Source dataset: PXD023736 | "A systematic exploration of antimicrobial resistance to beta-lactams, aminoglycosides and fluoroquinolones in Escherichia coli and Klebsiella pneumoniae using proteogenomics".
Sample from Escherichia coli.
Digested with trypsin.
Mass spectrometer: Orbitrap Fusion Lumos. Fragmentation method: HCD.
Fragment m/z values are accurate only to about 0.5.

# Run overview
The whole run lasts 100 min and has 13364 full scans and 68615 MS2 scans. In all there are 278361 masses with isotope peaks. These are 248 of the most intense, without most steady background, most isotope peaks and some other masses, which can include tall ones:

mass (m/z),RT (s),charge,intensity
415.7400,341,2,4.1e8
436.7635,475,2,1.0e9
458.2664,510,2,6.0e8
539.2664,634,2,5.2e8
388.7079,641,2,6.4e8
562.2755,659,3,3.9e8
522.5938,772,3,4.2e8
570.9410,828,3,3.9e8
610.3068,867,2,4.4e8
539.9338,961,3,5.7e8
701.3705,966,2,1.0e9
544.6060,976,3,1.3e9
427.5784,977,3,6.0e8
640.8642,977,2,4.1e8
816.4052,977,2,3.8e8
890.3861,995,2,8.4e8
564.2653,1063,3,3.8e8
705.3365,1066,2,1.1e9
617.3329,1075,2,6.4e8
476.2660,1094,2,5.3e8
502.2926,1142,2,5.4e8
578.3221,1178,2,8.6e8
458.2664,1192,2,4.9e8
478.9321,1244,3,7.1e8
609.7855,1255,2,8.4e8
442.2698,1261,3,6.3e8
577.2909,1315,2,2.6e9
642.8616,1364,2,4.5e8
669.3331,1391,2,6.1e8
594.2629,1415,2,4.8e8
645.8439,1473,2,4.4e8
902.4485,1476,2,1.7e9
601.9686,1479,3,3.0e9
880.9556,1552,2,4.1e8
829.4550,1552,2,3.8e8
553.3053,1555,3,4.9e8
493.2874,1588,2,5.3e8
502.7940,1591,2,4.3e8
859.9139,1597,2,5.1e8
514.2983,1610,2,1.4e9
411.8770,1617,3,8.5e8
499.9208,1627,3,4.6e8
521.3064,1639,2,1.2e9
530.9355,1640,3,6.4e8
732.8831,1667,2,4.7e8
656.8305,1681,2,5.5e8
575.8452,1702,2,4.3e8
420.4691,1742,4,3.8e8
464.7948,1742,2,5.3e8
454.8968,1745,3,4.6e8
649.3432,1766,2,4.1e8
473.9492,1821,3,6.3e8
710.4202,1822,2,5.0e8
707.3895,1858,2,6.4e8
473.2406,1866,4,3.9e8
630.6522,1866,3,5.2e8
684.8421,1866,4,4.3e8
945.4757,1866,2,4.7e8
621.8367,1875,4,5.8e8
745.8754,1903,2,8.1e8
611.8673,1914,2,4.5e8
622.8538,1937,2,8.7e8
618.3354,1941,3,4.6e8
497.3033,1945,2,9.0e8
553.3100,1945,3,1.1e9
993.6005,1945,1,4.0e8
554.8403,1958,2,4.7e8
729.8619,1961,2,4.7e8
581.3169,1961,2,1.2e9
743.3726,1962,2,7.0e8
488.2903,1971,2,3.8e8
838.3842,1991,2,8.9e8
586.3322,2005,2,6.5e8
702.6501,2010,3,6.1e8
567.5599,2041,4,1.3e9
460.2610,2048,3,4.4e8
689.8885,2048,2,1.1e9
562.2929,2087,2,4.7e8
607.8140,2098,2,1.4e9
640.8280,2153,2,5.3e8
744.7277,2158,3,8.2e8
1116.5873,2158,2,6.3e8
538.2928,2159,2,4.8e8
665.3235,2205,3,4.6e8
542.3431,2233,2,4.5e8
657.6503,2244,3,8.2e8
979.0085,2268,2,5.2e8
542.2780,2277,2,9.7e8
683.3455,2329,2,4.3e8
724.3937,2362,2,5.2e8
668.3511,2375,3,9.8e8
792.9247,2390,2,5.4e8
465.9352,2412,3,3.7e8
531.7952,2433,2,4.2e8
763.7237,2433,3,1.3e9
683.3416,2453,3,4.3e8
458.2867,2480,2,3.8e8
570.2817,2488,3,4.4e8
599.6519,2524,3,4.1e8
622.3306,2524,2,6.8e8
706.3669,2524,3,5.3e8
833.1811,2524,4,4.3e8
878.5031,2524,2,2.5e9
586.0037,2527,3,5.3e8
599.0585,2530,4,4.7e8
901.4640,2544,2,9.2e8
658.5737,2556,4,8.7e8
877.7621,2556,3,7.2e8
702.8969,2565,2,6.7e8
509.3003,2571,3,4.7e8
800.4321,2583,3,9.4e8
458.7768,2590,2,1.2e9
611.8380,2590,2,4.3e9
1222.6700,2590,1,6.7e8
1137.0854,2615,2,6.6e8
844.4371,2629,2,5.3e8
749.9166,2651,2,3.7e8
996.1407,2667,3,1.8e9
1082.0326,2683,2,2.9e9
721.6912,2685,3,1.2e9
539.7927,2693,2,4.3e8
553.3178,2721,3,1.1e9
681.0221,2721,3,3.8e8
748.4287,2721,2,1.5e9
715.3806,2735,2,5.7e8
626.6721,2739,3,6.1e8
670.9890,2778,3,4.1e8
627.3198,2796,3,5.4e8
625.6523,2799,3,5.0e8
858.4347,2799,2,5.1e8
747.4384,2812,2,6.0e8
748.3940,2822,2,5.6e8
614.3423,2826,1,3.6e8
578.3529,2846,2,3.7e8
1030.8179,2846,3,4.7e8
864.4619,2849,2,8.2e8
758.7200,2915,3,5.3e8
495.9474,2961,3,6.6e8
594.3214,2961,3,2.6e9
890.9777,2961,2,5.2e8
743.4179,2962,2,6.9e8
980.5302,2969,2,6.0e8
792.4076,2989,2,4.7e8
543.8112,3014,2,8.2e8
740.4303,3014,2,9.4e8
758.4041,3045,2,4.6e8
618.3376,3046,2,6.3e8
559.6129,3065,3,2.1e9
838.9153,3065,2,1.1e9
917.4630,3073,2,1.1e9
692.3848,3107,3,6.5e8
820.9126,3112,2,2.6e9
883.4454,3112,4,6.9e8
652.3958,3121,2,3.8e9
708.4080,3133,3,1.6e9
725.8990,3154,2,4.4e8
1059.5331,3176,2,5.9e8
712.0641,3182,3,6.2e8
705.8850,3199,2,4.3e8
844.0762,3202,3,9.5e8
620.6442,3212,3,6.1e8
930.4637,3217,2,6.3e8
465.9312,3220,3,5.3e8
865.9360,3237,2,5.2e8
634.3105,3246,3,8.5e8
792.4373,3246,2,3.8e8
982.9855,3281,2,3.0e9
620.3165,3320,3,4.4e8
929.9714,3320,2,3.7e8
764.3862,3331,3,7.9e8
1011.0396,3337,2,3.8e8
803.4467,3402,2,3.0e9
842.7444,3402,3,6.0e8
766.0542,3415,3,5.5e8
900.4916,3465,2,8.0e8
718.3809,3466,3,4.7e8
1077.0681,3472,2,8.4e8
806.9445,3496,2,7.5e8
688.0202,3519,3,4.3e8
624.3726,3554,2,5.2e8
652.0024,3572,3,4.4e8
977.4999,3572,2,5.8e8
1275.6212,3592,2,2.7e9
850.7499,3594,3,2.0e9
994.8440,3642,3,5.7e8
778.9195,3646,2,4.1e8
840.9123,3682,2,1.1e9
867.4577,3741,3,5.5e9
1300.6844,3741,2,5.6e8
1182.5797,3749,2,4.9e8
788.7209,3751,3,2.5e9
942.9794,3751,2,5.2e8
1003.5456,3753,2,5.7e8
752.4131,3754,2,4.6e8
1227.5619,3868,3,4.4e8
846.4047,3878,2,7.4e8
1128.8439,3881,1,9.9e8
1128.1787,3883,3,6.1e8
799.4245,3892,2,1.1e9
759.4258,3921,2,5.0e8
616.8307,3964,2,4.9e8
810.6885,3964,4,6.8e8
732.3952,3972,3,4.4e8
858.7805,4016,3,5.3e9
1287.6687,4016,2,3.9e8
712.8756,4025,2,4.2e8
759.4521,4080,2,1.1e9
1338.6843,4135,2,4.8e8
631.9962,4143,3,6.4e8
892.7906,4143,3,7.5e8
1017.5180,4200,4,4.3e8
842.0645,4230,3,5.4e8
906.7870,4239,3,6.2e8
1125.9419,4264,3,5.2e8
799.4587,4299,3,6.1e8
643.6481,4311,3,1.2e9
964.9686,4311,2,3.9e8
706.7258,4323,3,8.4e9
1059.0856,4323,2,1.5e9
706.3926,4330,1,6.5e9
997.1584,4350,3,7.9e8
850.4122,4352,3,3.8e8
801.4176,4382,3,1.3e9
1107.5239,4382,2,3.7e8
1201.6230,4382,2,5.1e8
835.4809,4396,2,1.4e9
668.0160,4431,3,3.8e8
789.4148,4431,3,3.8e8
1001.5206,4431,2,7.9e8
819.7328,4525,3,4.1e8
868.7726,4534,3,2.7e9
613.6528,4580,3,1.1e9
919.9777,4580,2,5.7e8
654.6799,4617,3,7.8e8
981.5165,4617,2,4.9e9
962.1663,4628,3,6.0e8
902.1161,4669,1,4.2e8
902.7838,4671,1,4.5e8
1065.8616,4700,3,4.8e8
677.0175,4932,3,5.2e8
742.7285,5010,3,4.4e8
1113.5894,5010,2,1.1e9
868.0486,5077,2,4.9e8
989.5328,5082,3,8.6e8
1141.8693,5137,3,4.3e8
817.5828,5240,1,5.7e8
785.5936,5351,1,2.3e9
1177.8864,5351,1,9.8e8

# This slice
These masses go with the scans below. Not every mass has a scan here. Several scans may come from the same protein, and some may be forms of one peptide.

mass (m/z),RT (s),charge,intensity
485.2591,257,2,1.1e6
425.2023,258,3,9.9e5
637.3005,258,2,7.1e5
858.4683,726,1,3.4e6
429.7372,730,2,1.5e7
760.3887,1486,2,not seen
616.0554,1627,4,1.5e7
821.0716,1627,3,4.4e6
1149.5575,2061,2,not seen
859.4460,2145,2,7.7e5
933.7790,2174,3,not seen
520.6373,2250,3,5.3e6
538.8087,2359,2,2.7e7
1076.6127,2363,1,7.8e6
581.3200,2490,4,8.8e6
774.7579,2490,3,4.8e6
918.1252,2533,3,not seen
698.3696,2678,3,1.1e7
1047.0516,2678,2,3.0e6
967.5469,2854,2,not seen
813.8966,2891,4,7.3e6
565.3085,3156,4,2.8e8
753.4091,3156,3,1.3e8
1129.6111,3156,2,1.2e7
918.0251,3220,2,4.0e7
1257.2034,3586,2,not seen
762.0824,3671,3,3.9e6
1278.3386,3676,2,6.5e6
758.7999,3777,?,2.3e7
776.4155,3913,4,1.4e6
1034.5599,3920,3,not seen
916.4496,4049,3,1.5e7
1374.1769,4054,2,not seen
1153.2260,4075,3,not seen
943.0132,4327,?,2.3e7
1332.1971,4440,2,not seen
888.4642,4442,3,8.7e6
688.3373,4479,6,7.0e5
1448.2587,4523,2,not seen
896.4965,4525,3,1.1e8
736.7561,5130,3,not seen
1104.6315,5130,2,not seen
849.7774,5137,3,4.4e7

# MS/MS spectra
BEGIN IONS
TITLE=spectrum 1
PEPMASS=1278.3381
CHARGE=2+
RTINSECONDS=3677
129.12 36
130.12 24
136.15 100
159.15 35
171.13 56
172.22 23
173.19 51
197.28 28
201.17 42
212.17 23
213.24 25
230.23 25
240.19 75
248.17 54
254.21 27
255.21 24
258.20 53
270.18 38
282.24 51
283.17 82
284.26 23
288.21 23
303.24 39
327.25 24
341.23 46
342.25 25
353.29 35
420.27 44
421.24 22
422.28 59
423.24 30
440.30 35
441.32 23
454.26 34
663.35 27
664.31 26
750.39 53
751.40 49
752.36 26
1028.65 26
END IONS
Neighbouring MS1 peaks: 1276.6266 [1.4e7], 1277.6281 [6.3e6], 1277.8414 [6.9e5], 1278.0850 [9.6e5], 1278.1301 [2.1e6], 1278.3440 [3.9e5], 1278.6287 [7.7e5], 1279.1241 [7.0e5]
Plausible peptides: none found

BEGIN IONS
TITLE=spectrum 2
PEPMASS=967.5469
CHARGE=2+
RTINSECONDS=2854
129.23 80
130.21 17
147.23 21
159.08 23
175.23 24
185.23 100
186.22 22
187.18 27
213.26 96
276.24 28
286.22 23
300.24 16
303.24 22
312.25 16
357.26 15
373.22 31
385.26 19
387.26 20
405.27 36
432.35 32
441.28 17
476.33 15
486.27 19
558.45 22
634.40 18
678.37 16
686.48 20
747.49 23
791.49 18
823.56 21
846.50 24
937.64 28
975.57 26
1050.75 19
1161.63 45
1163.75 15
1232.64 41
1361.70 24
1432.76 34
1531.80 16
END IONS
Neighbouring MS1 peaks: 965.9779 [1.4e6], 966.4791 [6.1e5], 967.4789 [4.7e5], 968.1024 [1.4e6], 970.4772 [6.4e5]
Plausible peptides:
  VIVSGEWLLNHQGQLIK (confidence 99%)
From: Intermembrane transport lipoprotein PqiC (pqiC, P0AB10)
Fragment ions:
* 185.23 = a(2)
* 213.26 = b(2)
* 129.23 = y(1)-H2O
* 373.22 = y(3)
* 937.64 = y(8)
* 159.08 = Imm-W
* 558.45 = y(5)
* 147.23 = y(1)
* 823.56 = y(7)
* 686.48 = y(6)
* 1050.75 = y(9)
* 312.25 = b(3)
* 1163.75 = y(10)

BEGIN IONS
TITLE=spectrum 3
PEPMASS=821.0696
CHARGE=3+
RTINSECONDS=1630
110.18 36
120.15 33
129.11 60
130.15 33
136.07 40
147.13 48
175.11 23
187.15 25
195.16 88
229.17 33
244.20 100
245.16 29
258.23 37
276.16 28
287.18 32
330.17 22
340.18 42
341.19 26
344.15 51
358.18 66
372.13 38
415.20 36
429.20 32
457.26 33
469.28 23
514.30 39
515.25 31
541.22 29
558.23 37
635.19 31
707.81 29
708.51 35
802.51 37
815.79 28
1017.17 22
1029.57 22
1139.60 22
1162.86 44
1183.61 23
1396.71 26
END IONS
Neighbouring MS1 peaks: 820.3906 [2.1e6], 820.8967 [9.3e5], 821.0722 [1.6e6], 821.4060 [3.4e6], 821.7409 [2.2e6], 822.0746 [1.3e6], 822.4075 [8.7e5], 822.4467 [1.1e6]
Plausible peptides:
  HGYAFNELDLGKREPVTEEEK (confidence 90%)
From: Macrodomain Ori protein (maoP, P0ADN4)
Fragment ions:
* 195.16 = b(2)
* 358.18 = b(3)
* 129.11 = y(1)-H2O
* 147.13 = y(1)
* 1162.86 = y(20)^2
* 340.18 = b(3)-H2O
* 136.07 = Imm-Y
* 558.23 = b(5)-H2O
* 110.18 = Imm-H
* 120.15 = Imm-F
* 429.20 = b(4)
* 635.19 = y(5)
* 707.81 = y(12)^2
* 276.16 = y(2)
* 1396.71 = y(12)-H2O
* 1017.17 = y(17)^2
* 330.17 = a(3)

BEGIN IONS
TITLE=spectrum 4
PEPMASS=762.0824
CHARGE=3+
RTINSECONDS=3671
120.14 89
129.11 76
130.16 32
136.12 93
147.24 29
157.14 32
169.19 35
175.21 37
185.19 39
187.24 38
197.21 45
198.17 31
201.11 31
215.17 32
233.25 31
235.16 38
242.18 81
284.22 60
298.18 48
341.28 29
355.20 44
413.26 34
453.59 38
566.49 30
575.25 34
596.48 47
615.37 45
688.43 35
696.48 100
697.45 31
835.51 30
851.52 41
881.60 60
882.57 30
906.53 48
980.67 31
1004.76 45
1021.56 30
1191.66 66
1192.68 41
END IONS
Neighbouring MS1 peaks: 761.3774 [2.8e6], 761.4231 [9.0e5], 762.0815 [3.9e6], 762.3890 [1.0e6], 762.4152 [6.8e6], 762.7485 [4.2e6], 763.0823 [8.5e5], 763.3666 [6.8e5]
Plausible peptides:
  [Delta:H(2)C(2)]-TNVPHIFAIGDIVGQPMLAHK (confidence 75%)
From: Dihydrolipoyl dehydrogenase (lpdA, P0A9P2), if the peptide is right
Fragment ions:
* 696.48 = y(6)
* 120.14 = Imm-F
* 242.18 = b(2)
* 129.11 = y(1)-H2O
* 1191.66 = b(11)
* 284.22 = y(2)
* 881.60 = y(8)
* 906.53 = b(8)
* 596.48 = b(11)^2
* 355.20 = y(3)
* 1192.68 = b(11) isotope
* 688.43 = b(6)
* 575.25 = b(5)
* 980.67 = y(9)
* 697.45 = y(6) isotope
* 882.57 = y(8) isotope
* 835.51 = b(7)
* 147.24 = y(1)
* 341.28 = b(3)

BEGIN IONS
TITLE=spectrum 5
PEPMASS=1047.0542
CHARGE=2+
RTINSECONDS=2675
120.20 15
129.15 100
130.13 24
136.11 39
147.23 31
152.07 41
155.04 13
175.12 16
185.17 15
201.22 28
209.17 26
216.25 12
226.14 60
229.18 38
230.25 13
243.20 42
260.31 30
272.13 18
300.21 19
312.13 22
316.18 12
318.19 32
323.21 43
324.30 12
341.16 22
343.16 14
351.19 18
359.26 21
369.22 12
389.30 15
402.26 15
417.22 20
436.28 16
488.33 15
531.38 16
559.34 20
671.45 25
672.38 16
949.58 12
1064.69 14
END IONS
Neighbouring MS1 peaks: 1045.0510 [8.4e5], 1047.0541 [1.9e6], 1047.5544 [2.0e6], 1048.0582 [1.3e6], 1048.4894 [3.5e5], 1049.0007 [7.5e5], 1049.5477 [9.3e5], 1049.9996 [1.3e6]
Plausible peptides:
  LDNKPGYVNTGFIDAEVLK (confidence 90%)
From: Protein UshA (ushA, P07024)
Fragment ions:
* 129.15 = y(1)-H2O
* 243.20 = y(2)-NH3
* 136.11 = Imm-Y
* 229.18 = b(2)
* 147.23 = y(1)
* 260.31 = y(2)
* 201.22 = a(2)
* 341.16 = y(3)-H2O
* 359.26 = y(3)
* 559.34 = y(5)
* 488.33 = y(4)
* 120.20 = Imm-F
* 343.16 = b(3)

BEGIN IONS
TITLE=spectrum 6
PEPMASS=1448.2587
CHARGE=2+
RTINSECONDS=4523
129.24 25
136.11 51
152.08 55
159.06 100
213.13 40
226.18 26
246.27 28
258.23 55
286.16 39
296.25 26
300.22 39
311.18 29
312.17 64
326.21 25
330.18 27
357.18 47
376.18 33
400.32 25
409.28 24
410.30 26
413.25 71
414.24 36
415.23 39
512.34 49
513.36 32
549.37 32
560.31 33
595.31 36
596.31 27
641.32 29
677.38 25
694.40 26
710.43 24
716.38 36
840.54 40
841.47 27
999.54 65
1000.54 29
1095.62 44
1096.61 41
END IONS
Plausible peptides:
  LLWVEQVTVPDYLAGNGVVYQTSDVK as its M+2 isotope (confidence 75%)
  LLWVEQVTVPDYLAGN[Deamidated]GVVYQTSDVK as its M+1 isotope (confidence 10%)
Either deamidation, or the instrument picked a heavier isotope.
From: Intermembrane transport lipoprotein PqiC (pqiC, P0AB10)
Fragment ions (first sequence):
* 159.06 = Imm-W
* 413.25 = b(3)
* 136.11 = Imm-Y
* 512.34 = b(4)
* 1095.62 = y(10)
* 840.54 = y(7)
* 549.37 = y(5)
* 641.32 = b(5)
* 246.27 = y(2)
* 841.47 = y(7) isotope
* 129.24 = y(1)-H2O
* 677.38 = y(6)

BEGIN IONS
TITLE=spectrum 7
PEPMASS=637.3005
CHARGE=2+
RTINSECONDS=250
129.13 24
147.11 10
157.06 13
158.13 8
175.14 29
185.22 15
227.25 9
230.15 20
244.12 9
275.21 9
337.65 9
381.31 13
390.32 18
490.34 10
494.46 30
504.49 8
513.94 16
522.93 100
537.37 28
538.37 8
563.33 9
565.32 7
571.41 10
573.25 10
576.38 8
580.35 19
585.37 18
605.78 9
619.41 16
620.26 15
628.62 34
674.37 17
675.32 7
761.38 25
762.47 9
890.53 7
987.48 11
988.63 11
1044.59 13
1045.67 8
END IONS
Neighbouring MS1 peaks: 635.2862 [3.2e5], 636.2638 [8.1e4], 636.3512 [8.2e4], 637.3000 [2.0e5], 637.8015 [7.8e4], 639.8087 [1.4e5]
Plausible peptides:
  NDGPESHFSKR (confidence 99%)
From: Phospho-N-acetylmuramoyl-pentapeptide-transferase (mraY, P64258)
Fragment ions:
* 522.93 = y(9)^2
* 628.62 = p-H2O^2
* 494.46 = y(8)^2
* 175.14 = y(1)
* 537.37 = y(4)
* 761.38 = y(6)
* 230.15 = b(2)
* 580.35 = y(10)^2
* 390.32 = y(3)
* 674.37 = y(5)
* 513.94 = y(9)-H2O^2
* 381.31 = y(6)^2
* 1044.59 = y(9)
* 157.06 = y(1)-H2O
* 987.48 = y(8)
* 571.41 = y(10)-H2O^2
* 337.65 = y(5)^2
* 762.47 = y(6) isotope
* 1045.67 = y(9) isotope
* 538.37 = y(4) isotope
* 890.53 = y(7)
* 675.32 = y(5) isotope

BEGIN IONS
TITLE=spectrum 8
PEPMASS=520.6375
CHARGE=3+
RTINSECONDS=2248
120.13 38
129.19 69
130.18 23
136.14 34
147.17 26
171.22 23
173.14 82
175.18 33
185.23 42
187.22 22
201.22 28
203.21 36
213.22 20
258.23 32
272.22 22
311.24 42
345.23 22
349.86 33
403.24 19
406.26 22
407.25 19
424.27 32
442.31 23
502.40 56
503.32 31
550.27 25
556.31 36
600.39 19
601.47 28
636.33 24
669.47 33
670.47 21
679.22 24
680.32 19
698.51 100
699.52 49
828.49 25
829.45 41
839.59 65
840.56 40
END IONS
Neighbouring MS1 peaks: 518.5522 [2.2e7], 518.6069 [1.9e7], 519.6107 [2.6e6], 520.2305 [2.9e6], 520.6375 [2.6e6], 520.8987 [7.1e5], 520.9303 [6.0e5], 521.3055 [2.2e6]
Plausible peptides:
  MVNYQLIPVNLKK (confidence 99%)
From: Protein UshA (ushA, P07024)
Fragment ions:
* 698.51 = y(6)
* 129.19 = y(1)-H2O
* 502.40 = y(4)
* 699.52 = y(6) isotope
* 203.21 = a(2)
* 136.14 = Imm-Y
* 349.86 = y(6)^2
* 601.47 = y(5)
* 147.17 = y(1)
* 636.33 = b(5)
* 406.26 = y(7)^2 or y(10)^3
* 345.23 = b(3)
* 213.22 = b(2)-H2O

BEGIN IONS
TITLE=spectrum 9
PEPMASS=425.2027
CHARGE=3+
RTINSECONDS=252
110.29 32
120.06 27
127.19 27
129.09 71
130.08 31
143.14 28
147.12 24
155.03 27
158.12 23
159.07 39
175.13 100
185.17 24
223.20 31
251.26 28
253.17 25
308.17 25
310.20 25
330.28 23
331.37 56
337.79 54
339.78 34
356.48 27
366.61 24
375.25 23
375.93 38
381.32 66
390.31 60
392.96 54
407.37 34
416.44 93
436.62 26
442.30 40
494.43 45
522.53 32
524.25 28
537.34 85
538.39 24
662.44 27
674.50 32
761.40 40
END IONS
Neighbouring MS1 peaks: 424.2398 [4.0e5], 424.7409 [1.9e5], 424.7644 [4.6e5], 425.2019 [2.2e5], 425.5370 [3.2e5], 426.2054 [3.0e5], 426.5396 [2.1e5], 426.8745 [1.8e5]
Same neutral mass as scan 7, in a different charge state and at about the same time. Recurring here: that scan's y(1), y(3), y(4), y(5), y(5)^2, y(6), y(6)^2 and y(8)^2.
Plausible peptides:
  NDGPESHFSKR (confidence 99%)
From: Phospho-N-acetylmuramoyl-pentapeptide-transferase (mraY, P64258)
Fragment ions:
* 175.13 = y(1)
* 537.34 = y(4)
* 381.32 = y(6)^2
* 390.31 = y(3)
* 337.79 = y(5)^2
* 494.43 = y(8)^2
* 761.40 = y(6)
* 674.50 = y(5)
* 120.06 = Imm-F
* 538.39 = y(4) isotope
* 158.12 = y(1)-NH3

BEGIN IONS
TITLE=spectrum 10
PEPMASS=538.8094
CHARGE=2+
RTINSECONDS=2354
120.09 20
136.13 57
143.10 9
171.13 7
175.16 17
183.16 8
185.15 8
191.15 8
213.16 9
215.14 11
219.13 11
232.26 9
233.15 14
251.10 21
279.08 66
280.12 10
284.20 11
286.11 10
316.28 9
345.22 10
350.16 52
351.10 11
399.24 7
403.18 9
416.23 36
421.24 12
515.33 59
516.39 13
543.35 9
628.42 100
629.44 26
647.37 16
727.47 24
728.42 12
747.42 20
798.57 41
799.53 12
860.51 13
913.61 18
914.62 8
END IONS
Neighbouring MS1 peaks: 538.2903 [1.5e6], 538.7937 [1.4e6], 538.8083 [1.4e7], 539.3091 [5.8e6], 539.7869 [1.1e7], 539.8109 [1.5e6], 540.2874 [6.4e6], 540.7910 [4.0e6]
Plausible peptides:
  YDAVLVAIGR (confidence 99%)
From: Dihydrolipoyl dehydrogenase (lpdA, P0A9P2)
Fragment ions:
* 628.42 = y(6)
* 279.08 = b(2)
* 515.33 = y(5)
* 350.16 = b(3)
* 798.57 = y(8)
* 416.23 = y(4)
* 629.44 = y(6) isotope
* 727.47 = y(7)
* 251.10 = a(2)
* 913.61 = y(9)
* 175.16 = y(1)
* 516.39 = y(5) isotope
* 799.53 = y(8) isotope
* 421.24 = a(4)
* 728.42 = y(7) isotope
* 215.14 = y(2)-NH3
* 351.10 = b(3) isotope
* 345.22 = y(3)
* 232.26 = y(2)
* 914.62 = y(9) isotope
* 399.24 = y(4)-NH3

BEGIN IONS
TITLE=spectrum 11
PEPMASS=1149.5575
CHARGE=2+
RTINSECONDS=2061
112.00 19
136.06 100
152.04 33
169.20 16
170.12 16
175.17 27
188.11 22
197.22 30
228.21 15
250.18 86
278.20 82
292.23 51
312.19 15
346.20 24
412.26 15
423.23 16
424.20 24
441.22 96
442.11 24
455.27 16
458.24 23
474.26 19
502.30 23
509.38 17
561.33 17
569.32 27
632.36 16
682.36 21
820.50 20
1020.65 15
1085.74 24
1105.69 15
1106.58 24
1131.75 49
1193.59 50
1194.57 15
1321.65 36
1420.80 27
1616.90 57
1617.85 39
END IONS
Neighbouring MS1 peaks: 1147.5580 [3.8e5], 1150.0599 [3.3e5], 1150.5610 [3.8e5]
Plausible peptides:
  NYYQLPVVQSGTQSTASQGNR (confidence 99%)
From: Intermembrane transport lipoprotein PqiC (pqiC, P0AB10)
Fragment ions:
* 136.06 = Imm-Y
* 441.22 = b(3)
* 250.18 = a(2)
* 278.20 = b(2)
* 1616.90 = y(16)
* 1193.59 = y(12)
* 1617.85 = y(16) isotope
* 1321.65 = y(13)
* 175.17 = y(1)
* 569.32 = b(4)
* 1420.80 = y(14)
* 1106.58 = y(11)
* 424.20 = b(3)-NH3
* 346.20 = y(3)
* 442.11 = b(3) isotope
* 682.36 = b(5)
* 820.50 = y(8)
* 474.26 = y(4)
* 561.33 = y(5)
* 423.23 = b(3)-H2O
* 632.36 = y(6)
* 1194.57 = y(12) isotope
* 1105.69 = b(9)

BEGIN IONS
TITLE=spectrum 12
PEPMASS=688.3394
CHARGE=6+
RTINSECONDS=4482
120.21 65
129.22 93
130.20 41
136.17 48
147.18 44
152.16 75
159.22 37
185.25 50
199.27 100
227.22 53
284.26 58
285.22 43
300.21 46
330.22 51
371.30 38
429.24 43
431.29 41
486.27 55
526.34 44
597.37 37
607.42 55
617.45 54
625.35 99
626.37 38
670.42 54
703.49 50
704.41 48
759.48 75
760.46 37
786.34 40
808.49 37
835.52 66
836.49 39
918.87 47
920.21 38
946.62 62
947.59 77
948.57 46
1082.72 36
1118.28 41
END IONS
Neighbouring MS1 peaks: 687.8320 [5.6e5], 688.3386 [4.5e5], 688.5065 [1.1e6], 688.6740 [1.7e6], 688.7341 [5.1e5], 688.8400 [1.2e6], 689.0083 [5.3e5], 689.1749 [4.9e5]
Plausible peptides:
  EVC[Carbamidomethyl]HVPLIASGGAGTMEHFLEAFRDADVDGALAASVFHK (confidence 90%)
From: Imidazole glycerol phosphate synthase subunit HisF (hisF, P60665)
Fragment ions:
* 625.35 = b(5)
* 129.22 = y(1)-H2O
* 759.48 = y(7)
* 835.52 = b(7)
* 120.21 = Imm-F
* 284.26 = y(2)
* 617.45 = y(5)
* 526.34 = b(4)
* 147.18 = y(1)
* 431.29 = y(3)
* 836.49 = b(7) isotope
* 626.37 = b(5) isotope
* 760.46 = y(7) isotope

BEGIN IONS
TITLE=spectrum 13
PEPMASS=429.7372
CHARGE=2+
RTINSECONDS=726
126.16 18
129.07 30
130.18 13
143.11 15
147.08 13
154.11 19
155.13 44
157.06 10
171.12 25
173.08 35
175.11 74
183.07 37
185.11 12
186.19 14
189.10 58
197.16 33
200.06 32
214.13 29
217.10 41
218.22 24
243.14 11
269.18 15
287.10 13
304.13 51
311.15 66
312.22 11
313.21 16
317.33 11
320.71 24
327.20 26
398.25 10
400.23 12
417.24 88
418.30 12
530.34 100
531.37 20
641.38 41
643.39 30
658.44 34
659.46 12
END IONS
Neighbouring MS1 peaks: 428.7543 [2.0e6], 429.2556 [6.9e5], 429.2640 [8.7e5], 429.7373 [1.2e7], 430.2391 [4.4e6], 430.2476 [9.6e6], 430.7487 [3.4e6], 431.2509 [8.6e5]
Plausible peptides:
  EAQLLER (confidence 95%)
From: Macrodomain Ori protein (maoP, P0ADN4)
Fragment ions:
* 530.34 = y(4)
* 417.24 = y(3)
* 175.11 = y(1)
* 311.15 = b(3)-H2O
* 304.13 = y(2)
* 183.07 = b(2)-H2O
* 173.08 = a(2)
* 658.44 = y(5)
* 531.37 = y(4) isotope
* 287.10 = y(2)-NH3
* 659.46 = y(5) isotope
* 400.23 = y(3)-NH3
* 418.30 = y(3) isotope
* 157.06 = y(1)-H2O

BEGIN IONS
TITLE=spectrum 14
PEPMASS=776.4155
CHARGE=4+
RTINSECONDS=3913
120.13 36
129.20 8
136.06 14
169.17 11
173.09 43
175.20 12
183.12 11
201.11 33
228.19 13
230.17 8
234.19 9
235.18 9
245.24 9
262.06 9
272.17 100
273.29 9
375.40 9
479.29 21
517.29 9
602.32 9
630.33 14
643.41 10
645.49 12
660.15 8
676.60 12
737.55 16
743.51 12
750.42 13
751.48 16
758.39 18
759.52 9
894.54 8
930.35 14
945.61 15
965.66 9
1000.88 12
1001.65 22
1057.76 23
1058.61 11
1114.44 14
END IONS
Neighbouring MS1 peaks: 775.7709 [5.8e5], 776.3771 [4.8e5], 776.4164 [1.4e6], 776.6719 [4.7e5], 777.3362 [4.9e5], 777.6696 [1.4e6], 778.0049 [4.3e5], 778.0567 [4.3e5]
Plausible peptides:
  TVIN[Deamidated]FDNAIIAAGSRPIQLPFIPHEDPR (confidence 30%)
  TVINFDN[Deamidated]AIIAAGSRPIQLPFIPHEDPR (confidence 30%)
  TVINFDNAIIAAGSRPIQ[Deamidated]LPFIPHEDPR (confidence 15%)
  TVINFDNAIIAAGSRPIQLPFIPHEDPR as its M+1 isotope (confidence 10%)
From: Dihydrolipoyl dehydrogenase (lpdA, P0A9P2)
Fragment ions (first sequence):
* 272.17 = y(2)
* 173.09 = a(2)
* 120.13 = Imm-F
* 201.11 = b(2)
* 1057.76 = y(19)^2
* 1114.44 = y(20)^2
* 930.35 = y(16)^2
* 750.42 = y(6)
* 175.20 = y(1)
* 743.51 = y(20)^3
* 183.12 = b(2)-H2O
* 965.66 = y(17)^2

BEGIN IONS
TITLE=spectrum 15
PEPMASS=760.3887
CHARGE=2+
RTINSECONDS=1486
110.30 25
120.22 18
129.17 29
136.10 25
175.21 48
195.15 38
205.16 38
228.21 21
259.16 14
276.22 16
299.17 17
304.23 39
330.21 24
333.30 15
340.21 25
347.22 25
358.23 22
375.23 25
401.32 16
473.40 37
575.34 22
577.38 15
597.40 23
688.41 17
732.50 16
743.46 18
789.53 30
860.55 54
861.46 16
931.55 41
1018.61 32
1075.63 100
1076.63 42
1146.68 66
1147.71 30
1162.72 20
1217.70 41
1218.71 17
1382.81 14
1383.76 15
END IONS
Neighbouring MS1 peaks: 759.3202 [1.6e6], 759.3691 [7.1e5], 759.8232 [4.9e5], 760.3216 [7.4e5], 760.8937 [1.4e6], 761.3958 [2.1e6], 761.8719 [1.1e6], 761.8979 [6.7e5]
Plausible peptides:
  HGYAFNELDLGKR (confidence 99%)
From: Macrodomain Ori protein (maoP, P0ADN4)
Fragment ions:
* 175.21 = y(1)
* 1217.70 = b(11)
* 195.15 = b(2)
* 473.40 = y(4)
* 136.10 = Imm-Y
* 340.21 = b(3)-H2O
* 330.21 = a(3)
* 358.23 = b(3)
* 1162.72 = y(10)
* 120.22 = Imm-F
* 1218.71 = b(11) isotope
* 401.32 = a(4) or b(7)-H2O^2
* 1383.76 = y(12) isotope
* 1382.81 = y(12)

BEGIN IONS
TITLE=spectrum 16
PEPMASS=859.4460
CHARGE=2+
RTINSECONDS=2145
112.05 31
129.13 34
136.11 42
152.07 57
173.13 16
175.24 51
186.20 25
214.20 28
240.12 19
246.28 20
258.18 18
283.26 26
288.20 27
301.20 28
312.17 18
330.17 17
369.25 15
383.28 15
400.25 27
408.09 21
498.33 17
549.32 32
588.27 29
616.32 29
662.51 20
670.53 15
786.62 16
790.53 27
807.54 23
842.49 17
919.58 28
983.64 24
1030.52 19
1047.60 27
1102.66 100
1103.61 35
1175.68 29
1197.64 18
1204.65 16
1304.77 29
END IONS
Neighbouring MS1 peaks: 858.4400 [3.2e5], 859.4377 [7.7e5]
Plausible peptides:
  VNSLEQQEQLGFVAR (confidence 99%)
From: DNA ligase (ligA, Q8XBL5)
Fragment ions:
* 175.24 = y(1)
* 549.32 = y(5)
* 1175.68 = y(10)
* 1304.77 = y(11)
* 301.20 = b(3)
* 919.58 = y(8)
* 214.20 = b(2)
* 1047.60 = y(9)
* 790.53 = y(7)
* 283.26 = b(3)-H2O
* 186.20 = a(2)
* 662.51 = y(6)
* 246.28 = y(2)
* 1030.52 = y(9)-NH3

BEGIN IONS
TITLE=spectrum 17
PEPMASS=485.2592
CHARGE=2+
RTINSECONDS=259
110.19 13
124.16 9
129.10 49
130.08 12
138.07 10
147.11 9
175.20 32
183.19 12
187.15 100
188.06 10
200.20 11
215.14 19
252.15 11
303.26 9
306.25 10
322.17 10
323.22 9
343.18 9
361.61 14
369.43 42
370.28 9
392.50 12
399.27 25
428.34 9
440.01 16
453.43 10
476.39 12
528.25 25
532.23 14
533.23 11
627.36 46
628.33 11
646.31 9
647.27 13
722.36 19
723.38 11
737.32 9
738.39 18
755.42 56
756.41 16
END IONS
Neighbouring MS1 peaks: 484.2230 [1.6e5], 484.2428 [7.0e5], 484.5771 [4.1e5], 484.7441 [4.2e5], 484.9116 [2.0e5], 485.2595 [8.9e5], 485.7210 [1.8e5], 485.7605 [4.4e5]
Plausible peptides:
  TLQVESHR (confidence 99%)
From: UPF0053 protein YegH (yegH, P76389)
Fragment ions:
* 187.15 = a(2)
* 755.42 = y(6)
* 627.36 = y(5)
* 369.43 = y(6)-H2O^2
* 175.20 = y(1)
* 528.25 = y(4)
* 399.27 = y(3)
* 215.14 = b(2)
* 738.39 = y(6)-NH3
* 756.41 = y(6) isotope
* 110.19 = Imm-H
* 476.39 = p-H2O^2
* 628.33 = y(5) isotope
* 343.18 = b(3)

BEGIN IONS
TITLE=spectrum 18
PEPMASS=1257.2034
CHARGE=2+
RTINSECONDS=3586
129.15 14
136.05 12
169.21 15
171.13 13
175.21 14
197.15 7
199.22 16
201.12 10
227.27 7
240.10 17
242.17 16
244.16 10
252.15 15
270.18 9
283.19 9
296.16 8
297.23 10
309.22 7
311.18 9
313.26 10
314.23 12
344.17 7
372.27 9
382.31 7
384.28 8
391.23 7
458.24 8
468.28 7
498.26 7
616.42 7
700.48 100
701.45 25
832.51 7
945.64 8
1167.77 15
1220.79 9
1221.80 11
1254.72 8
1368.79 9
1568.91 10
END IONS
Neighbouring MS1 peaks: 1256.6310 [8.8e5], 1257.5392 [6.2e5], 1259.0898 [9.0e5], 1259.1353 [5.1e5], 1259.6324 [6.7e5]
Plausible peptides:
  ILSFGADKISINSPALADPTLITR (confidence 90%)
From: Imidazole glycerol phosphate synthase subunit HisF (hisF, P60665)
Fragment ions:
* 700.48 = y(6)
* 701.45 = y(6) isotope
* 199.22 = a(2)
* 1167.77 = y(11)
* 175.21 = y(1)
* 314.23 = b(3)
* 297.23 = b(3)-NH3
* 1568.91 = y(15)
* 1368.79 = y(13)
* 372.27 = y(3)-NH3
* 296.16 = b(3)-H2O
* 1254.72 = y(12)
* 945.64 = b(9)
* 227.27 = b(2)
* 832.51 = b(8)

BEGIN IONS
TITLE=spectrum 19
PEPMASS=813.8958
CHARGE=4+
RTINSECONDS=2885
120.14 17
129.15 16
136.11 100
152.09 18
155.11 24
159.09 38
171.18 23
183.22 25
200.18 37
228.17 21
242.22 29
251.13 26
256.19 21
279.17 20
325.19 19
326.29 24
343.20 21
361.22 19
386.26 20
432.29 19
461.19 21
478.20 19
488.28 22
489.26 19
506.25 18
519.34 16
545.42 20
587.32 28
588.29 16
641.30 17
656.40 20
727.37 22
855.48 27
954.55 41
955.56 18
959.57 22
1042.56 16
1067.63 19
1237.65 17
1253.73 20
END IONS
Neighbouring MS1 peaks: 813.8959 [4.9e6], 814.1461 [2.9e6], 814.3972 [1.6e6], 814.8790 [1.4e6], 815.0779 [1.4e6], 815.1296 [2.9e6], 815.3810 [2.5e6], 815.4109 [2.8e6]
Plausible peptides:
  QVDYVPGTPC[Carbamidomethyl]KPDQQN[Deamidated]GIWIVQAHEWGK as its M+1 isotope (confidence 80%)
From: Protein UshA (ushA, P07024), if the peptide is right
Fragment ions:
* 136.11 = Imm-Y
* 954.55 = y(8)
* 159.09 = Imm-W
* 200.18 = a(2)
* 587.32 = b(5)-H2O
* 855.48 = y(7)
* 326.29 = b(3)-NH3
* 727.37 = y(6)
* 488.28 = b(4)-H2O
* 343.20 = b(3)
* 228.17 = b(2)
* 656.40 = y(5)
* 1253.73 = y(10)
* 1067.63 = y(9)
* 325.19 = b(3)-H2O
* 506.25 = b(4)
* 519.34 = y(4)
* 129.15 = y(1)-H2O

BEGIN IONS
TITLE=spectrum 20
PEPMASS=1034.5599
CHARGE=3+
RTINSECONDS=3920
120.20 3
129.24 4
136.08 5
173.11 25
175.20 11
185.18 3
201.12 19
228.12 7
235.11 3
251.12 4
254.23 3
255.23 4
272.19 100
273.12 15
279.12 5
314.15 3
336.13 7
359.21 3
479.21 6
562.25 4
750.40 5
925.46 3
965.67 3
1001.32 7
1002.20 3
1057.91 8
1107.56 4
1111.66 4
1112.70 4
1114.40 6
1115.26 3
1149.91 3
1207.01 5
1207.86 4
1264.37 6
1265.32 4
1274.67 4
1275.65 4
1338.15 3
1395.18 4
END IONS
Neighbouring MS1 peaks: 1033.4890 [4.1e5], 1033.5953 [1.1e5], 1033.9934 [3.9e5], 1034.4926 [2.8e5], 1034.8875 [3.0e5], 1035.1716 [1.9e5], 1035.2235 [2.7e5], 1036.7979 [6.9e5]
Plausible peptides:
  TVINFDNAIIAAGSRPIQLPFIPHEDPR (confidence 99%)
From: Dihydrolipoyl dehydrogenase (lpdA, P0A9P2)
Fragment ions:
* 272.19 = y(2)
* 173.11 = a(2)
* 201.12 = b(2)
* 175.20 = y(1)
* 1057.91 = y(19)^2
* 1114.40 = y(20)^2
* 1264.37 = y(23)^2
* 750.40 = y(6)
* 1207.01 = y(22)^2
* 255.23 = y(2)-NH3
* 1107.56 = y(9)
* 1149.91 = y(21)^2
* 314.15 = b(3)
* 965.67 = y(17)^2
* 120.20 = Imm-F
* 254.23 = y(2)-H2O

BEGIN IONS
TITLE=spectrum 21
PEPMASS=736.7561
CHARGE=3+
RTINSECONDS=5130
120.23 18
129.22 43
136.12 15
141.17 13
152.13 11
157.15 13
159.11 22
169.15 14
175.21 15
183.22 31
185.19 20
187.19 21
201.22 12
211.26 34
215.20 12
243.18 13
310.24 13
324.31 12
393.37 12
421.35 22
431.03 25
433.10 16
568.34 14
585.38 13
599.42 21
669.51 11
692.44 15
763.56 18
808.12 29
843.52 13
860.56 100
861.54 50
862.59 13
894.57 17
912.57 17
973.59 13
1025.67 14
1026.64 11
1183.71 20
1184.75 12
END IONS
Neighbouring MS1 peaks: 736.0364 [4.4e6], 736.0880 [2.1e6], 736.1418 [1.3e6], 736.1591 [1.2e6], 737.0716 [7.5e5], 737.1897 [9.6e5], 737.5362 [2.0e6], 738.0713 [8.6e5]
Plausible peptides:
  QPLVFPETLPLLPALEQFR (confidence 90%)
From: UPF0053 protein YegH (yegH, P76389)
Fragment ions:
* 860.56 = y(7)
* 861.54 = y(7) isotope
* 431.03 = y(7)^2
* 421.35 = b(4)-NH3
* 1183.71 = y(10)
* 763.56 = y(6)
* 120.23 = Imm-F
* 912.57 = b(8)
* 894.57 = b(8)-H2O
* 692.44 = y(5)
* 175.21 = y(1)
* 1025.67 = b(9)
* 568.34 = b(5)-NH3
* 973.59 = y(8)
* 585.38 = b(5)
* 843.52 = y(7)-NH3
* 157.15 = y(1)-H2O
* 1184.75 = y(10) isotope
* 1026.64 = b(9) isotope

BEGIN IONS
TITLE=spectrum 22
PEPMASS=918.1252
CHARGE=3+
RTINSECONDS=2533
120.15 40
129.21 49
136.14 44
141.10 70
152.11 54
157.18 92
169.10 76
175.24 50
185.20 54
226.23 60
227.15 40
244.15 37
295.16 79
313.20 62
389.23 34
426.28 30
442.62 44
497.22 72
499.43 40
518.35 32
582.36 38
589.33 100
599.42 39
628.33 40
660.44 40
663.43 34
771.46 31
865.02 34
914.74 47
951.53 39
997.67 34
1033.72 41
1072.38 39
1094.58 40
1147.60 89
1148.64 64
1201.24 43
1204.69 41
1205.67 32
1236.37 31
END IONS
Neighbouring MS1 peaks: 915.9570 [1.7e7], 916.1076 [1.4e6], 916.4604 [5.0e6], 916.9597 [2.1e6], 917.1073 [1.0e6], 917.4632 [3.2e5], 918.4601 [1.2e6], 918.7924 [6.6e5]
Plausible peptides:
  ALPAGSLAMIVGGHSQDPVC[Carbamidomethyl]MAAENKK (confidence 90%)
From: Protein UshA (ushA, P07024)
Fragment ions:
* 589.33 = y(5)
* 157.18 = a(2)
* 1147.60 = y(10)
* 295.16 = y(5)^2
* 497.22 = b(6)
* 1148.64 = y(10) isotope
* 185.20 = b(2)
* 914.74 = y(17)^2
* 660.44 = y(6)
* 951.53 = y(8)
* 1072.38 = y(20)^2
* 389.23 = y(3)
* 865.02 = y(16)^2
* 663.43 = b(8)-H2O
* 518.35 = y(4)
* 1236.37 = y(24)^2

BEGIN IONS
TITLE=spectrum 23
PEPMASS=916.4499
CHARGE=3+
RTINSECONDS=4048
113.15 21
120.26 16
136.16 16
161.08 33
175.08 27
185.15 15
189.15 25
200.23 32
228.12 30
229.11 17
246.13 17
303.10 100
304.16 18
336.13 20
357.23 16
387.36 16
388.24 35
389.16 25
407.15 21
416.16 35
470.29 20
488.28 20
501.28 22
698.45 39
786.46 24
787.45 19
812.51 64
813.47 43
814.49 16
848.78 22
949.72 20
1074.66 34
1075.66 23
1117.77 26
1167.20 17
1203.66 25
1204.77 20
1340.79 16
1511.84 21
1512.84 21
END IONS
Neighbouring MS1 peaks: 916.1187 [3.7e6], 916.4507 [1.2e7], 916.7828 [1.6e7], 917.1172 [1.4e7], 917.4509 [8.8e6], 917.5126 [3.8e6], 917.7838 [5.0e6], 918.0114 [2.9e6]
Plausible peptides:
  GMNLVGYDAMAIGNHEFDNPLTVLR (confidence 99%)
From: Protein UshA (ushA, P07024)
Fragment ions:
* 303.10 = b(3)
* 812.51 = y(7)
* 813.47 = y(7) isotope
* 698.45 = y(6)
* 388.24 = a(4)
* 416.16 = b(4)
* 1074.66 = y(9)
* 161.08 = a(2)
* 175.08 = y(1)
* 189.15 = b(2)
* 1203.66 = y(10)
* 1075.66 = y(9) isotope
* 848.78 = y(15)^2
* 1511.84 = y(13)
* 1512.84 = y(13) isotope
* 470.29 = y(4)-H2O
* 488.28 = y(4)
* 949.72 = y(17)^2
* 1204.77 = y(10) isotope
* 1340.79 = y(11)
* 120.26 = Imm-F
* 136.16 = Imm-Y
* 387.36 = y(3)

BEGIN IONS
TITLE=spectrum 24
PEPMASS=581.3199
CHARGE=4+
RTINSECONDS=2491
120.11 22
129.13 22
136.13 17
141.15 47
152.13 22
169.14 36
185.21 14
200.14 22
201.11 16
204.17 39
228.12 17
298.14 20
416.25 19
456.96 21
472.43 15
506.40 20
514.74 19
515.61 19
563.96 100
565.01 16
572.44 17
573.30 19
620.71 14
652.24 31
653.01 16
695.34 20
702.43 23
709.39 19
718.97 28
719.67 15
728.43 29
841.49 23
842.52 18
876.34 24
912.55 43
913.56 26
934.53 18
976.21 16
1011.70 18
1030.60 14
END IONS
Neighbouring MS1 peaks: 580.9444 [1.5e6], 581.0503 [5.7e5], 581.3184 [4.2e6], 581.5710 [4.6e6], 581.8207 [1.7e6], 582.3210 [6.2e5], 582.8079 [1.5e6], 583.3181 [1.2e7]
Plausible peptides:
  APAEPQRYDAVLVAIGRVPN[Deamidated]GK (confidence 98%)
From: Dihydrolipoyl dehydrogenase (lpdA, P0A9P2)
Fragment ions:
* 141.15 = a(2)
* 912.55 = y(9)
* 204.17 = y(2)
* 169.14 = b(2)
* 652.24 = y(18)^3
* 728.43 = y(7)
* 718.97 = y(20)^3
* 841.49 = y(8)
* 129.13 = y(1)-H2O
* 456.96 = y(9)^2
* 695.34 = y(19)^3
* 416.25 = y(4)
* 514.74 = b(9)^2
* 1011.70 = y(10)
* 136.13 = Imm-Y

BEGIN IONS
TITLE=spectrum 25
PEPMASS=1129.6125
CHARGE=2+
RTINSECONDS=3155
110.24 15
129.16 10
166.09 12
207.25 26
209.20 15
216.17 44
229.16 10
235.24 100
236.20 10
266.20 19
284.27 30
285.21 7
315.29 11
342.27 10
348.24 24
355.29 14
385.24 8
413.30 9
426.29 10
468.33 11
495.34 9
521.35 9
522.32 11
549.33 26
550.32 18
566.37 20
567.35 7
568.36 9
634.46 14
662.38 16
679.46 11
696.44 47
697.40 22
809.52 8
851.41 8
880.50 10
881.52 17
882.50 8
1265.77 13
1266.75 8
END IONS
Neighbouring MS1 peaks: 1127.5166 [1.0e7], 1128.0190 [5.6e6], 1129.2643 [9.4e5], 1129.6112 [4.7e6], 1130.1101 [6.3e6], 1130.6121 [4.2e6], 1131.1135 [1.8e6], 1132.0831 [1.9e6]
Plausible peptides:
  TNVPHIFAIGDIVGQPMLAHK (confidence 99%)
From: Dihydrolipoyl dehydrogenase (lpdA, P0A9P2)
Fragment ions:
* 696.44 = y(6)
* 216.17 = b(2)
* 284.27 = y(2)
* 549.33 = b(5)
* 697.40 = y(6) isotope
* 266.20 = y(2)-H2O
* 881.52 = y(8)
* 662.38 = b(6)
* 110.24 = Imm-H
* 355.29 = y(3)
* 634.46 = a(6)
* 1265.77 = y(12)
* 679.46 = y(6)-NH3
* 468.33 = y(4)
* 315.29 = b(3)
* 880.50 = b(8)
* 129.16 = y(1)-H2O
* 521.35 = a(5)
* 809.52 = b(7)
* 882.50 = y(8) isotope
* 1266.75 = y(12) isotope

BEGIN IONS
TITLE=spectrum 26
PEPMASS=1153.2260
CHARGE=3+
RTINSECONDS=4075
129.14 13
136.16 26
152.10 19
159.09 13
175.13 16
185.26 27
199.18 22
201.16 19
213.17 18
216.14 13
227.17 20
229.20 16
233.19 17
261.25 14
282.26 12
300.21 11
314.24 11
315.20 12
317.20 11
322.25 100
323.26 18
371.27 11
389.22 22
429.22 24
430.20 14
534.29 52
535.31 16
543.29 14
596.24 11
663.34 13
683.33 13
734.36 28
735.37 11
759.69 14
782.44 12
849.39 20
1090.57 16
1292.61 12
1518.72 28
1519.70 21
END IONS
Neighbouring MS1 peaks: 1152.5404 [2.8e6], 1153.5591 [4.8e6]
Plausible peptides:
  EVAAEGGSVLLLSGGDINTGVPESDLQDAEPDFR (confidence 90%)
From: Protein UshA (ushA, P07024)
Fragment ions:
* 322.25 = y(2)
* 534.29 = y(4)
* 1518.72 = y(13)
* 734.36 = y(6)
* 1519.70 = y(13) isotope
* 849.39 = y(7)
* 201.16 = a(2)
* 175.13 = y(1)
* 535.31 = y(4) isotope
* 1090.57 = y(9)
* 229.20 = b(2)
* 683.33 = b(8)-H2O
* 663.34 = y(5)
* 1292.61 = y(11)
* 282.26 = b(3)-H2O
* 782.44 = b(9)-H2O
* 371.27 = b(4)
* 596.24 = b(7)-H2O
* 300.21 = b(3)
* 735.37 = y(6) isotope

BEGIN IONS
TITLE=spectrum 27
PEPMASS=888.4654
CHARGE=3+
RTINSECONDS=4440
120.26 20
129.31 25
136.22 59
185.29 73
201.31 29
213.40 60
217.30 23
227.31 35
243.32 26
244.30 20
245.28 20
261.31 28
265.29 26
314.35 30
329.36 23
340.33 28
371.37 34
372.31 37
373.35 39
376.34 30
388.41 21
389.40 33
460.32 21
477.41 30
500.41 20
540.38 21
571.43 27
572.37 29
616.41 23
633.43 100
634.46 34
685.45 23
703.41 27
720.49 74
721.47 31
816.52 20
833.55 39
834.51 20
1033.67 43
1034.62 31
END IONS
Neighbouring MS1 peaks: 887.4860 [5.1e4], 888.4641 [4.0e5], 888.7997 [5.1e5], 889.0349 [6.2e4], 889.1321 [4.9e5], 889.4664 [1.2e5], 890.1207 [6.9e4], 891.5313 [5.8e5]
Plausible peptides:
  VLYTPEIAENQQMISLLSPFQNK (confidence 99%)
From: Protein UshA (ushA, P07024)
Fragment ions:
* 633.43 = y(5)
* 720.49 = y(6)
* 185.29 = a(2)
* 213.40 = b(2)
* 136.22 = Imm-Y
* 1033.67 = y(9)
* 833.55 = y(7)
* 372.31 = y(3)-NH3
* 371.37 = y(3)-H2O
* 634.46 = y(5) isotope
* 389.40 = y(3)
* 1034.62 = y(9) isotope
* 721.47 = y(6) isotope
* 477.41 = b(4)
* 376.34 = b(3)
* 261.31 = y(2)
* 243.32 = y(2)-H2O
* 616.41 = y(5)-NH3
* 460.32 = b(4)-NH3
* 120.26 = Imm-F
* 834.51 = y(7) isotope

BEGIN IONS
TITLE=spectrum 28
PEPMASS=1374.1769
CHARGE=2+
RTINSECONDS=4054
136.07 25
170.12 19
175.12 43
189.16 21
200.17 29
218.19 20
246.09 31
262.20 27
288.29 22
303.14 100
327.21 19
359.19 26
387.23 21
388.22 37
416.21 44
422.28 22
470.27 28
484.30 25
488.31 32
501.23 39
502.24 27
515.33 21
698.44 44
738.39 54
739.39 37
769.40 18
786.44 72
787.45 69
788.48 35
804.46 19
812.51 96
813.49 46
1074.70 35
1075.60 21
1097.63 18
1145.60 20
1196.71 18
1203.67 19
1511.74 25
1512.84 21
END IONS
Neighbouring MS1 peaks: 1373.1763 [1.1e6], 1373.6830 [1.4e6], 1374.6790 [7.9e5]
The same neutral mass as scan 23, at another charge and at about the same time. Recurring here: that scan's y(1), y(3), y(4), y(6), y(7), y(9), y(10) and y(13).
Plausible peptides:
  GMNLVGYDAMAIGNHEFDNPLTVLR (confidence 90%)
From: Protein UshA (ushA, P07024)
Fragment ions:
* 303.14 = b(3)
* 812.51 = y(7)
* 813.49 = y(7) isotope
* 416.21 = b(4)
* 698.44 = y(6)
* 175.12 = y(1)
* 388.22 = a(4)
* 1074.70 = y(9)
* 488.31 = y(4)
* 470.27 = y(4)-H2O
* 136.07 = Imm-Y
* 1511.74 = y(13)
* 288.29 = y(2)
* 1512.84 = y(13) isotope
* 387.23 = y(3)
* 189.16 = b(2)
* 515.33 = b(5)
* 1075.60 = y(9) isotope
* 1203.67 = y(10)

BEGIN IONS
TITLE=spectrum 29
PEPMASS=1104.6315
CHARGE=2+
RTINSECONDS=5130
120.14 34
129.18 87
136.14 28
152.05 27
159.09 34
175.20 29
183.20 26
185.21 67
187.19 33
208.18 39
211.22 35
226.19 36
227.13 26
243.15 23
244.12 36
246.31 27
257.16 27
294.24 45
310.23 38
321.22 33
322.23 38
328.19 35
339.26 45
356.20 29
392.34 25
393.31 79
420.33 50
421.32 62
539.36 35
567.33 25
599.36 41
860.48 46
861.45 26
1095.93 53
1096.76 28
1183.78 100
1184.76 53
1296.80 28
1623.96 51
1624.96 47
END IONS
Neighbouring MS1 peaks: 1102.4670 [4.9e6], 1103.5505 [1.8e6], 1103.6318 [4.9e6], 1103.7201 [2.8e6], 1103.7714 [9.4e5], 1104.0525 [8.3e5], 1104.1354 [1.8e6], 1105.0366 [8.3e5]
The same neutral mass as scan 21, in a different charge state and at about the same time. Shared peaks include that scan's y(1), y(7) and y(10).
Plausible peptides:
  QPLVFPETLPLLPALEQFR (confidence 90%)
From: UPF0053 protein YegH (yegH, P76389)
Fragment ions:
* 1183.78 = y(10)
* 421.32 = b(4)-NH3
* 1184.76 = y(10) isotope
* 1095.93 = p-H2O^2
* 1623.96 = y(14)
* 420.33 = b(4)-H2O
* 1624.96 = y(14) isotope
* 860.48 = y(7)
* 339.26 = b(3)
* 208.18 = b(2)-H2O
* 322.23 = y(2)
* 226.19 = b(2)
* 120.14 = Imm-F
* 321.22 = b(3)-H2O
* 175.20 = y(1)
* 1296.80 = y(11)
* 861.45 = y(7) isotope
* 567.33 = b(5)-H2O

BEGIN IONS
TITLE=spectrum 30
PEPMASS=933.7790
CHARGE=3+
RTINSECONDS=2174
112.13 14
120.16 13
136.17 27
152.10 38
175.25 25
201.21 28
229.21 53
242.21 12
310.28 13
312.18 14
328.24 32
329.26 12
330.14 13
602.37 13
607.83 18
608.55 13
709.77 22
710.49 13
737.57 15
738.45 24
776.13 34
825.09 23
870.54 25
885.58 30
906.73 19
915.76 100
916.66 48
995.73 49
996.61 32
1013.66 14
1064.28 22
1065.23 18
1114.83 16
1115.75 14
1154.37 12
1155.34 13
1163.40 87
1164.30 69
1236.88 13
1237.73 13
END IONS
Plausible peptides:
  EVVFPTHC[Carbamidomethyl]PVC[Carbamidomethyl]GSDVERVEGEAVAR (confidence 99%)
From: a variant or close relative of DNA ligase (ligA, Q8XBL5)
Fragment ions:
* 915.76 = y(17)^2
* 1163.40 = y(21)^2
* 229.21 = b(2)
* 995.73 = y(18)^2
* 776.13 = y(21)^3
* 328.24 = b(3)
* 201.21 = a(2)
* 175.25 = y(1)
* 825.09 = y(22)^3
* 709.77 = y(19)^3
* 1064.28 = y(19)^2
* 607.83 = y(11)^2
* 1114.83 = y(20)^2
* 737.57 = y(14)^2
* 310.28 = b(3)-H2O
* 1236.88 = y(22)^2
* 602.37 = y(6)
* 120.16 = Imm-F

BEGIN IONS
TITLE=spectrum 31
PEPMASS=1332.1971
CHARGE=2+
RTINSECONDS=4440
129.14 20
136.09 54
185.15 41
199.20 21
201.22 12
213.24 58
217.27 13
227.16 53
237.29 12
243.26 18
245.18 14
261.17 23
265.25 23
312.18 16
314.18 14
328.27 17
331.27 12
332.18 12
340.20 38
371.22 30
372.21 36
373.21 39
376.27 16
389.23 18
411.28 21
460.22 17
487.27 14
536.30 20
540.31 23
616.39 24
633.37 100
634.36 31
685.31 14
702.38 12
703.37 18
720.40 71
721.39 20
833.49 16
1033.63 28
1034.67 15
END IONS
The same neutral mass as scan 27, in a different charge state and at about the same time. Shared peaks include scan 27's b(2), b(3), y(2), y(3), y(5), y(6), y(7) and y(9).
Plausible peptides:
  VLYTPEIAENQQMISLLSPFQNK (confidence 90%)
From: Protein UshA (ushA, P07024)
Fragment ions:
* 633.37 = y(5)
* 720.40 = y(6)
* 213.24 = b(2)
* 136.09 = Imm-Y
* 185.15 = a(2)
* 372.21 = y(3)-NH3
* 634.36 = y(5) isotope
* 371.22 = y(3)-H2O
* 1033.63 = y(9)
* 616.39 = y(5)-NH3
* 261.17 = y(2)
* 129.14 = y(1)-H2O
* 536.30 = y(4)
* 721.39 = y(6) isotope
* 389.23 = y(3)
* 243.26 = y(2)-H2O
* 703.37 = b(6)
* 460.22 = b(4)-NH3
* 376.27 = b(3)
* 833.49 = y(7)
* 1034.67 = y(9) isotope
* 685.31 = b(6)-H2O
* 702.38 = y(6)-H2O

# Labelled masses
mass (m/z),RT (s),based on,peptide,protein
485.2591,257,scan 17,TLQVESHR,yegH
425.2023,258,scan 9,NDGPESHFSKR,mraY
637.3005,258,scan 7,NDGPESHFSKR,mraY
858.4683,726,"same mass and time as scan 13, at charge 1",EAQLLER,maoP
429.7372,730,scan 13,EAQLLER,maoP
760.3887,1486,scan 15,HGYAFNELDLGKR,maoP
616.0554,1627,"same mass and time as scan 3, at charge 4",HGYAFNELDLGKREPVTEEEK,maoP
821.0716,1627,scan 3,HGYAFNELDLGKREPVTEEEK,maoP
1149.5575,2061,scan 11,NYYQLPVVQSGTQSTASQGNR,pqiC
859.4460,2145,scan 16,VNSLEQQEQLGFVAR,ligA
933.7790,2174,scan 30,EVVFPTHC[Carbamidomethyl]PVC[Carbamidomethyl]GSDVERVEGEAVAR,a variant or close relative of ligA
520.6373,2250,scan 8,MVNYQLIPVNLKK,ushA
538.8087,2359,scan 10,YDAVLVAIGR,lpdA
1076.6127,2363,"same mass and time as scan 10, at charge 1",YDAVLVAIGR,lpdA
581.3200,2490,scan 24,APAEPQRYDAVLVAIGRVPN[Deamidated]GK,lpdA
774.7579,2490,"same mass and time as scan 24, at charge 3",APAEPQRYDAVLVAIGRVPN[Deamidated]GK,lpdA
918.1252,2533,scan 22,ALPAGSLAMIVGGHSQDPVC[Carbamidomethyl]MAAENKK,ushA
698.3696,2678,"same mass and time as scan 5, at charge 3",LDNKPGYVNTGFIDAEVLK,ushA
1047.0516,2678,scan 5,LDNKPGYVNTGFIDAEVLK,ushA
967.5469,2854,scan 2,VIVSGEWLLNHQGQLIK,pqiC
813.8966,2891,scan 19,QVDYVPGTPC[Carbamidomethyl]KPDQQN[Deamidated]GIWIVQAHEWGK as its M+1 isotope (uncertain),"ushA, if the peptide is right"
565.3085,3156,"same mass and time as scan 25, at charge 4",TNVPHIFAIGDIVGQPMLAHK,lpdA
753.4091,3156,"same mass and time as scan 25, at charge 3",TNVPHIFAIGDIVGQPMLAHK,lpdA
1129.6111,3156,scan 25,TNVPHIFAIGDIVGQPMLAHK,lpdA
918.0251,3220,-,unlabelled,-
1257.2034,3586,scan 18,ILSFGADKISINSPALADPTLITR,hisF
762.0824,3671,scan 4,[Delta:H(2)C(2)]-TNVPHIFAIGDIVGQPMLAHK (uncertain),"lpdA, if the peptide is right"
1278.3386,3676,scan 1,unlabelled,-
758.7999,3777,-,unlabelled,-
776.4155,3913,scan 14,TVIN[Deamidated]FDNAIIAAGSRPIQLPFIPHEDPR (modification uncertain),lpdA
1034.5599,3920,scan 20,TVINFDNAIIAAGSRPIQLPFIPHEDPR,lpdA
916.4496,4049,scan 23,GMNLVGYDAMAIGNHEFDNPLTVLR,ushA
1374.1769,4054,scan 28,GMNLVGYDAMAIGNHEFDNPLTVLR,ushA
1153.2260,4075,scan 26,EVAAEGGSVLLLSGGDINTGVPESDLQDAEPDFR,ushA
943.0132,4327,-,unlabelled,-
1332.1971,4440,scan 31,VLYTPEIAENQQMISLLSPFQNK,ushA
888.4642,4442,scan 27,VLYTPEIAENQQMISLLSPFQNK,ushA
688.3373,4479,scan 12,EVC[Carbamidomethyl]HVPLIASGGAGTMEHFLEAFRDADVDGALAASVFHK,hisF
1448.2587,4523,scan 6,LLWVEQVTVPDYLAGNGVVYQTSDVK as its M+2 isotope (uncertain),pqiC
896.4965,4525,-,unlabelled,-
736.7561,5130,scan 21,QPLVFPETLPLLPALEQFR,yegH
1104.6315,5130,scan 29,QPLVFPETLPLLPALEQFR,yegH
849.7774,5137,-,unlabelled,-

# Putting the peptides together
- Scans 2, 6 and 11: 3 peptides of Intermembrane transport lipoprotein PqiC (pqiC, P0AB10). These scans cover residues 24-70 and 131-147 of its 187 residues.
- Scans 3, 13 and 15: 3 peptides of Macrodomain Ori protein (maoP, P0ADN4). These scans cover residues 31-58 of its 112 residues.
- Scans 5, 8, 22, 23, 26, 27, 28 and 31: 6 peptides of Protein UshA (ushA, P07024). These scans cover residues 69-127, 239-265, 309-321, 333-355 and 509-527 of its 550 residues. Scan 19 may belong here too.
- Scans 10, 14, 20, 24 and 25: 4 peptides of Dihydrolipoyl dehydrogenase (lpdA, P0A9P2). These scans cover residues 134-161, 257-278 and 303-323 of its 474 residues. Scan 4 may belong here too.
- Scans 12 and 18: 2 peptides of Imidazole glycerol phosphate synthase subunit HisF (hisF, P60665). These scans cover residues 92-115 and 198-236 of its 258 residues.
- Scans 16 and 30: 2 peptides of DNA ligase (ligA, Q8XBL5) or of its close relatives.
- Scans 17, 21 and 29: 2 peptides of UPF0053 protein YegH (yegH, P76389). These scans cover residues 374-392 and 501-508 of its 527 residues.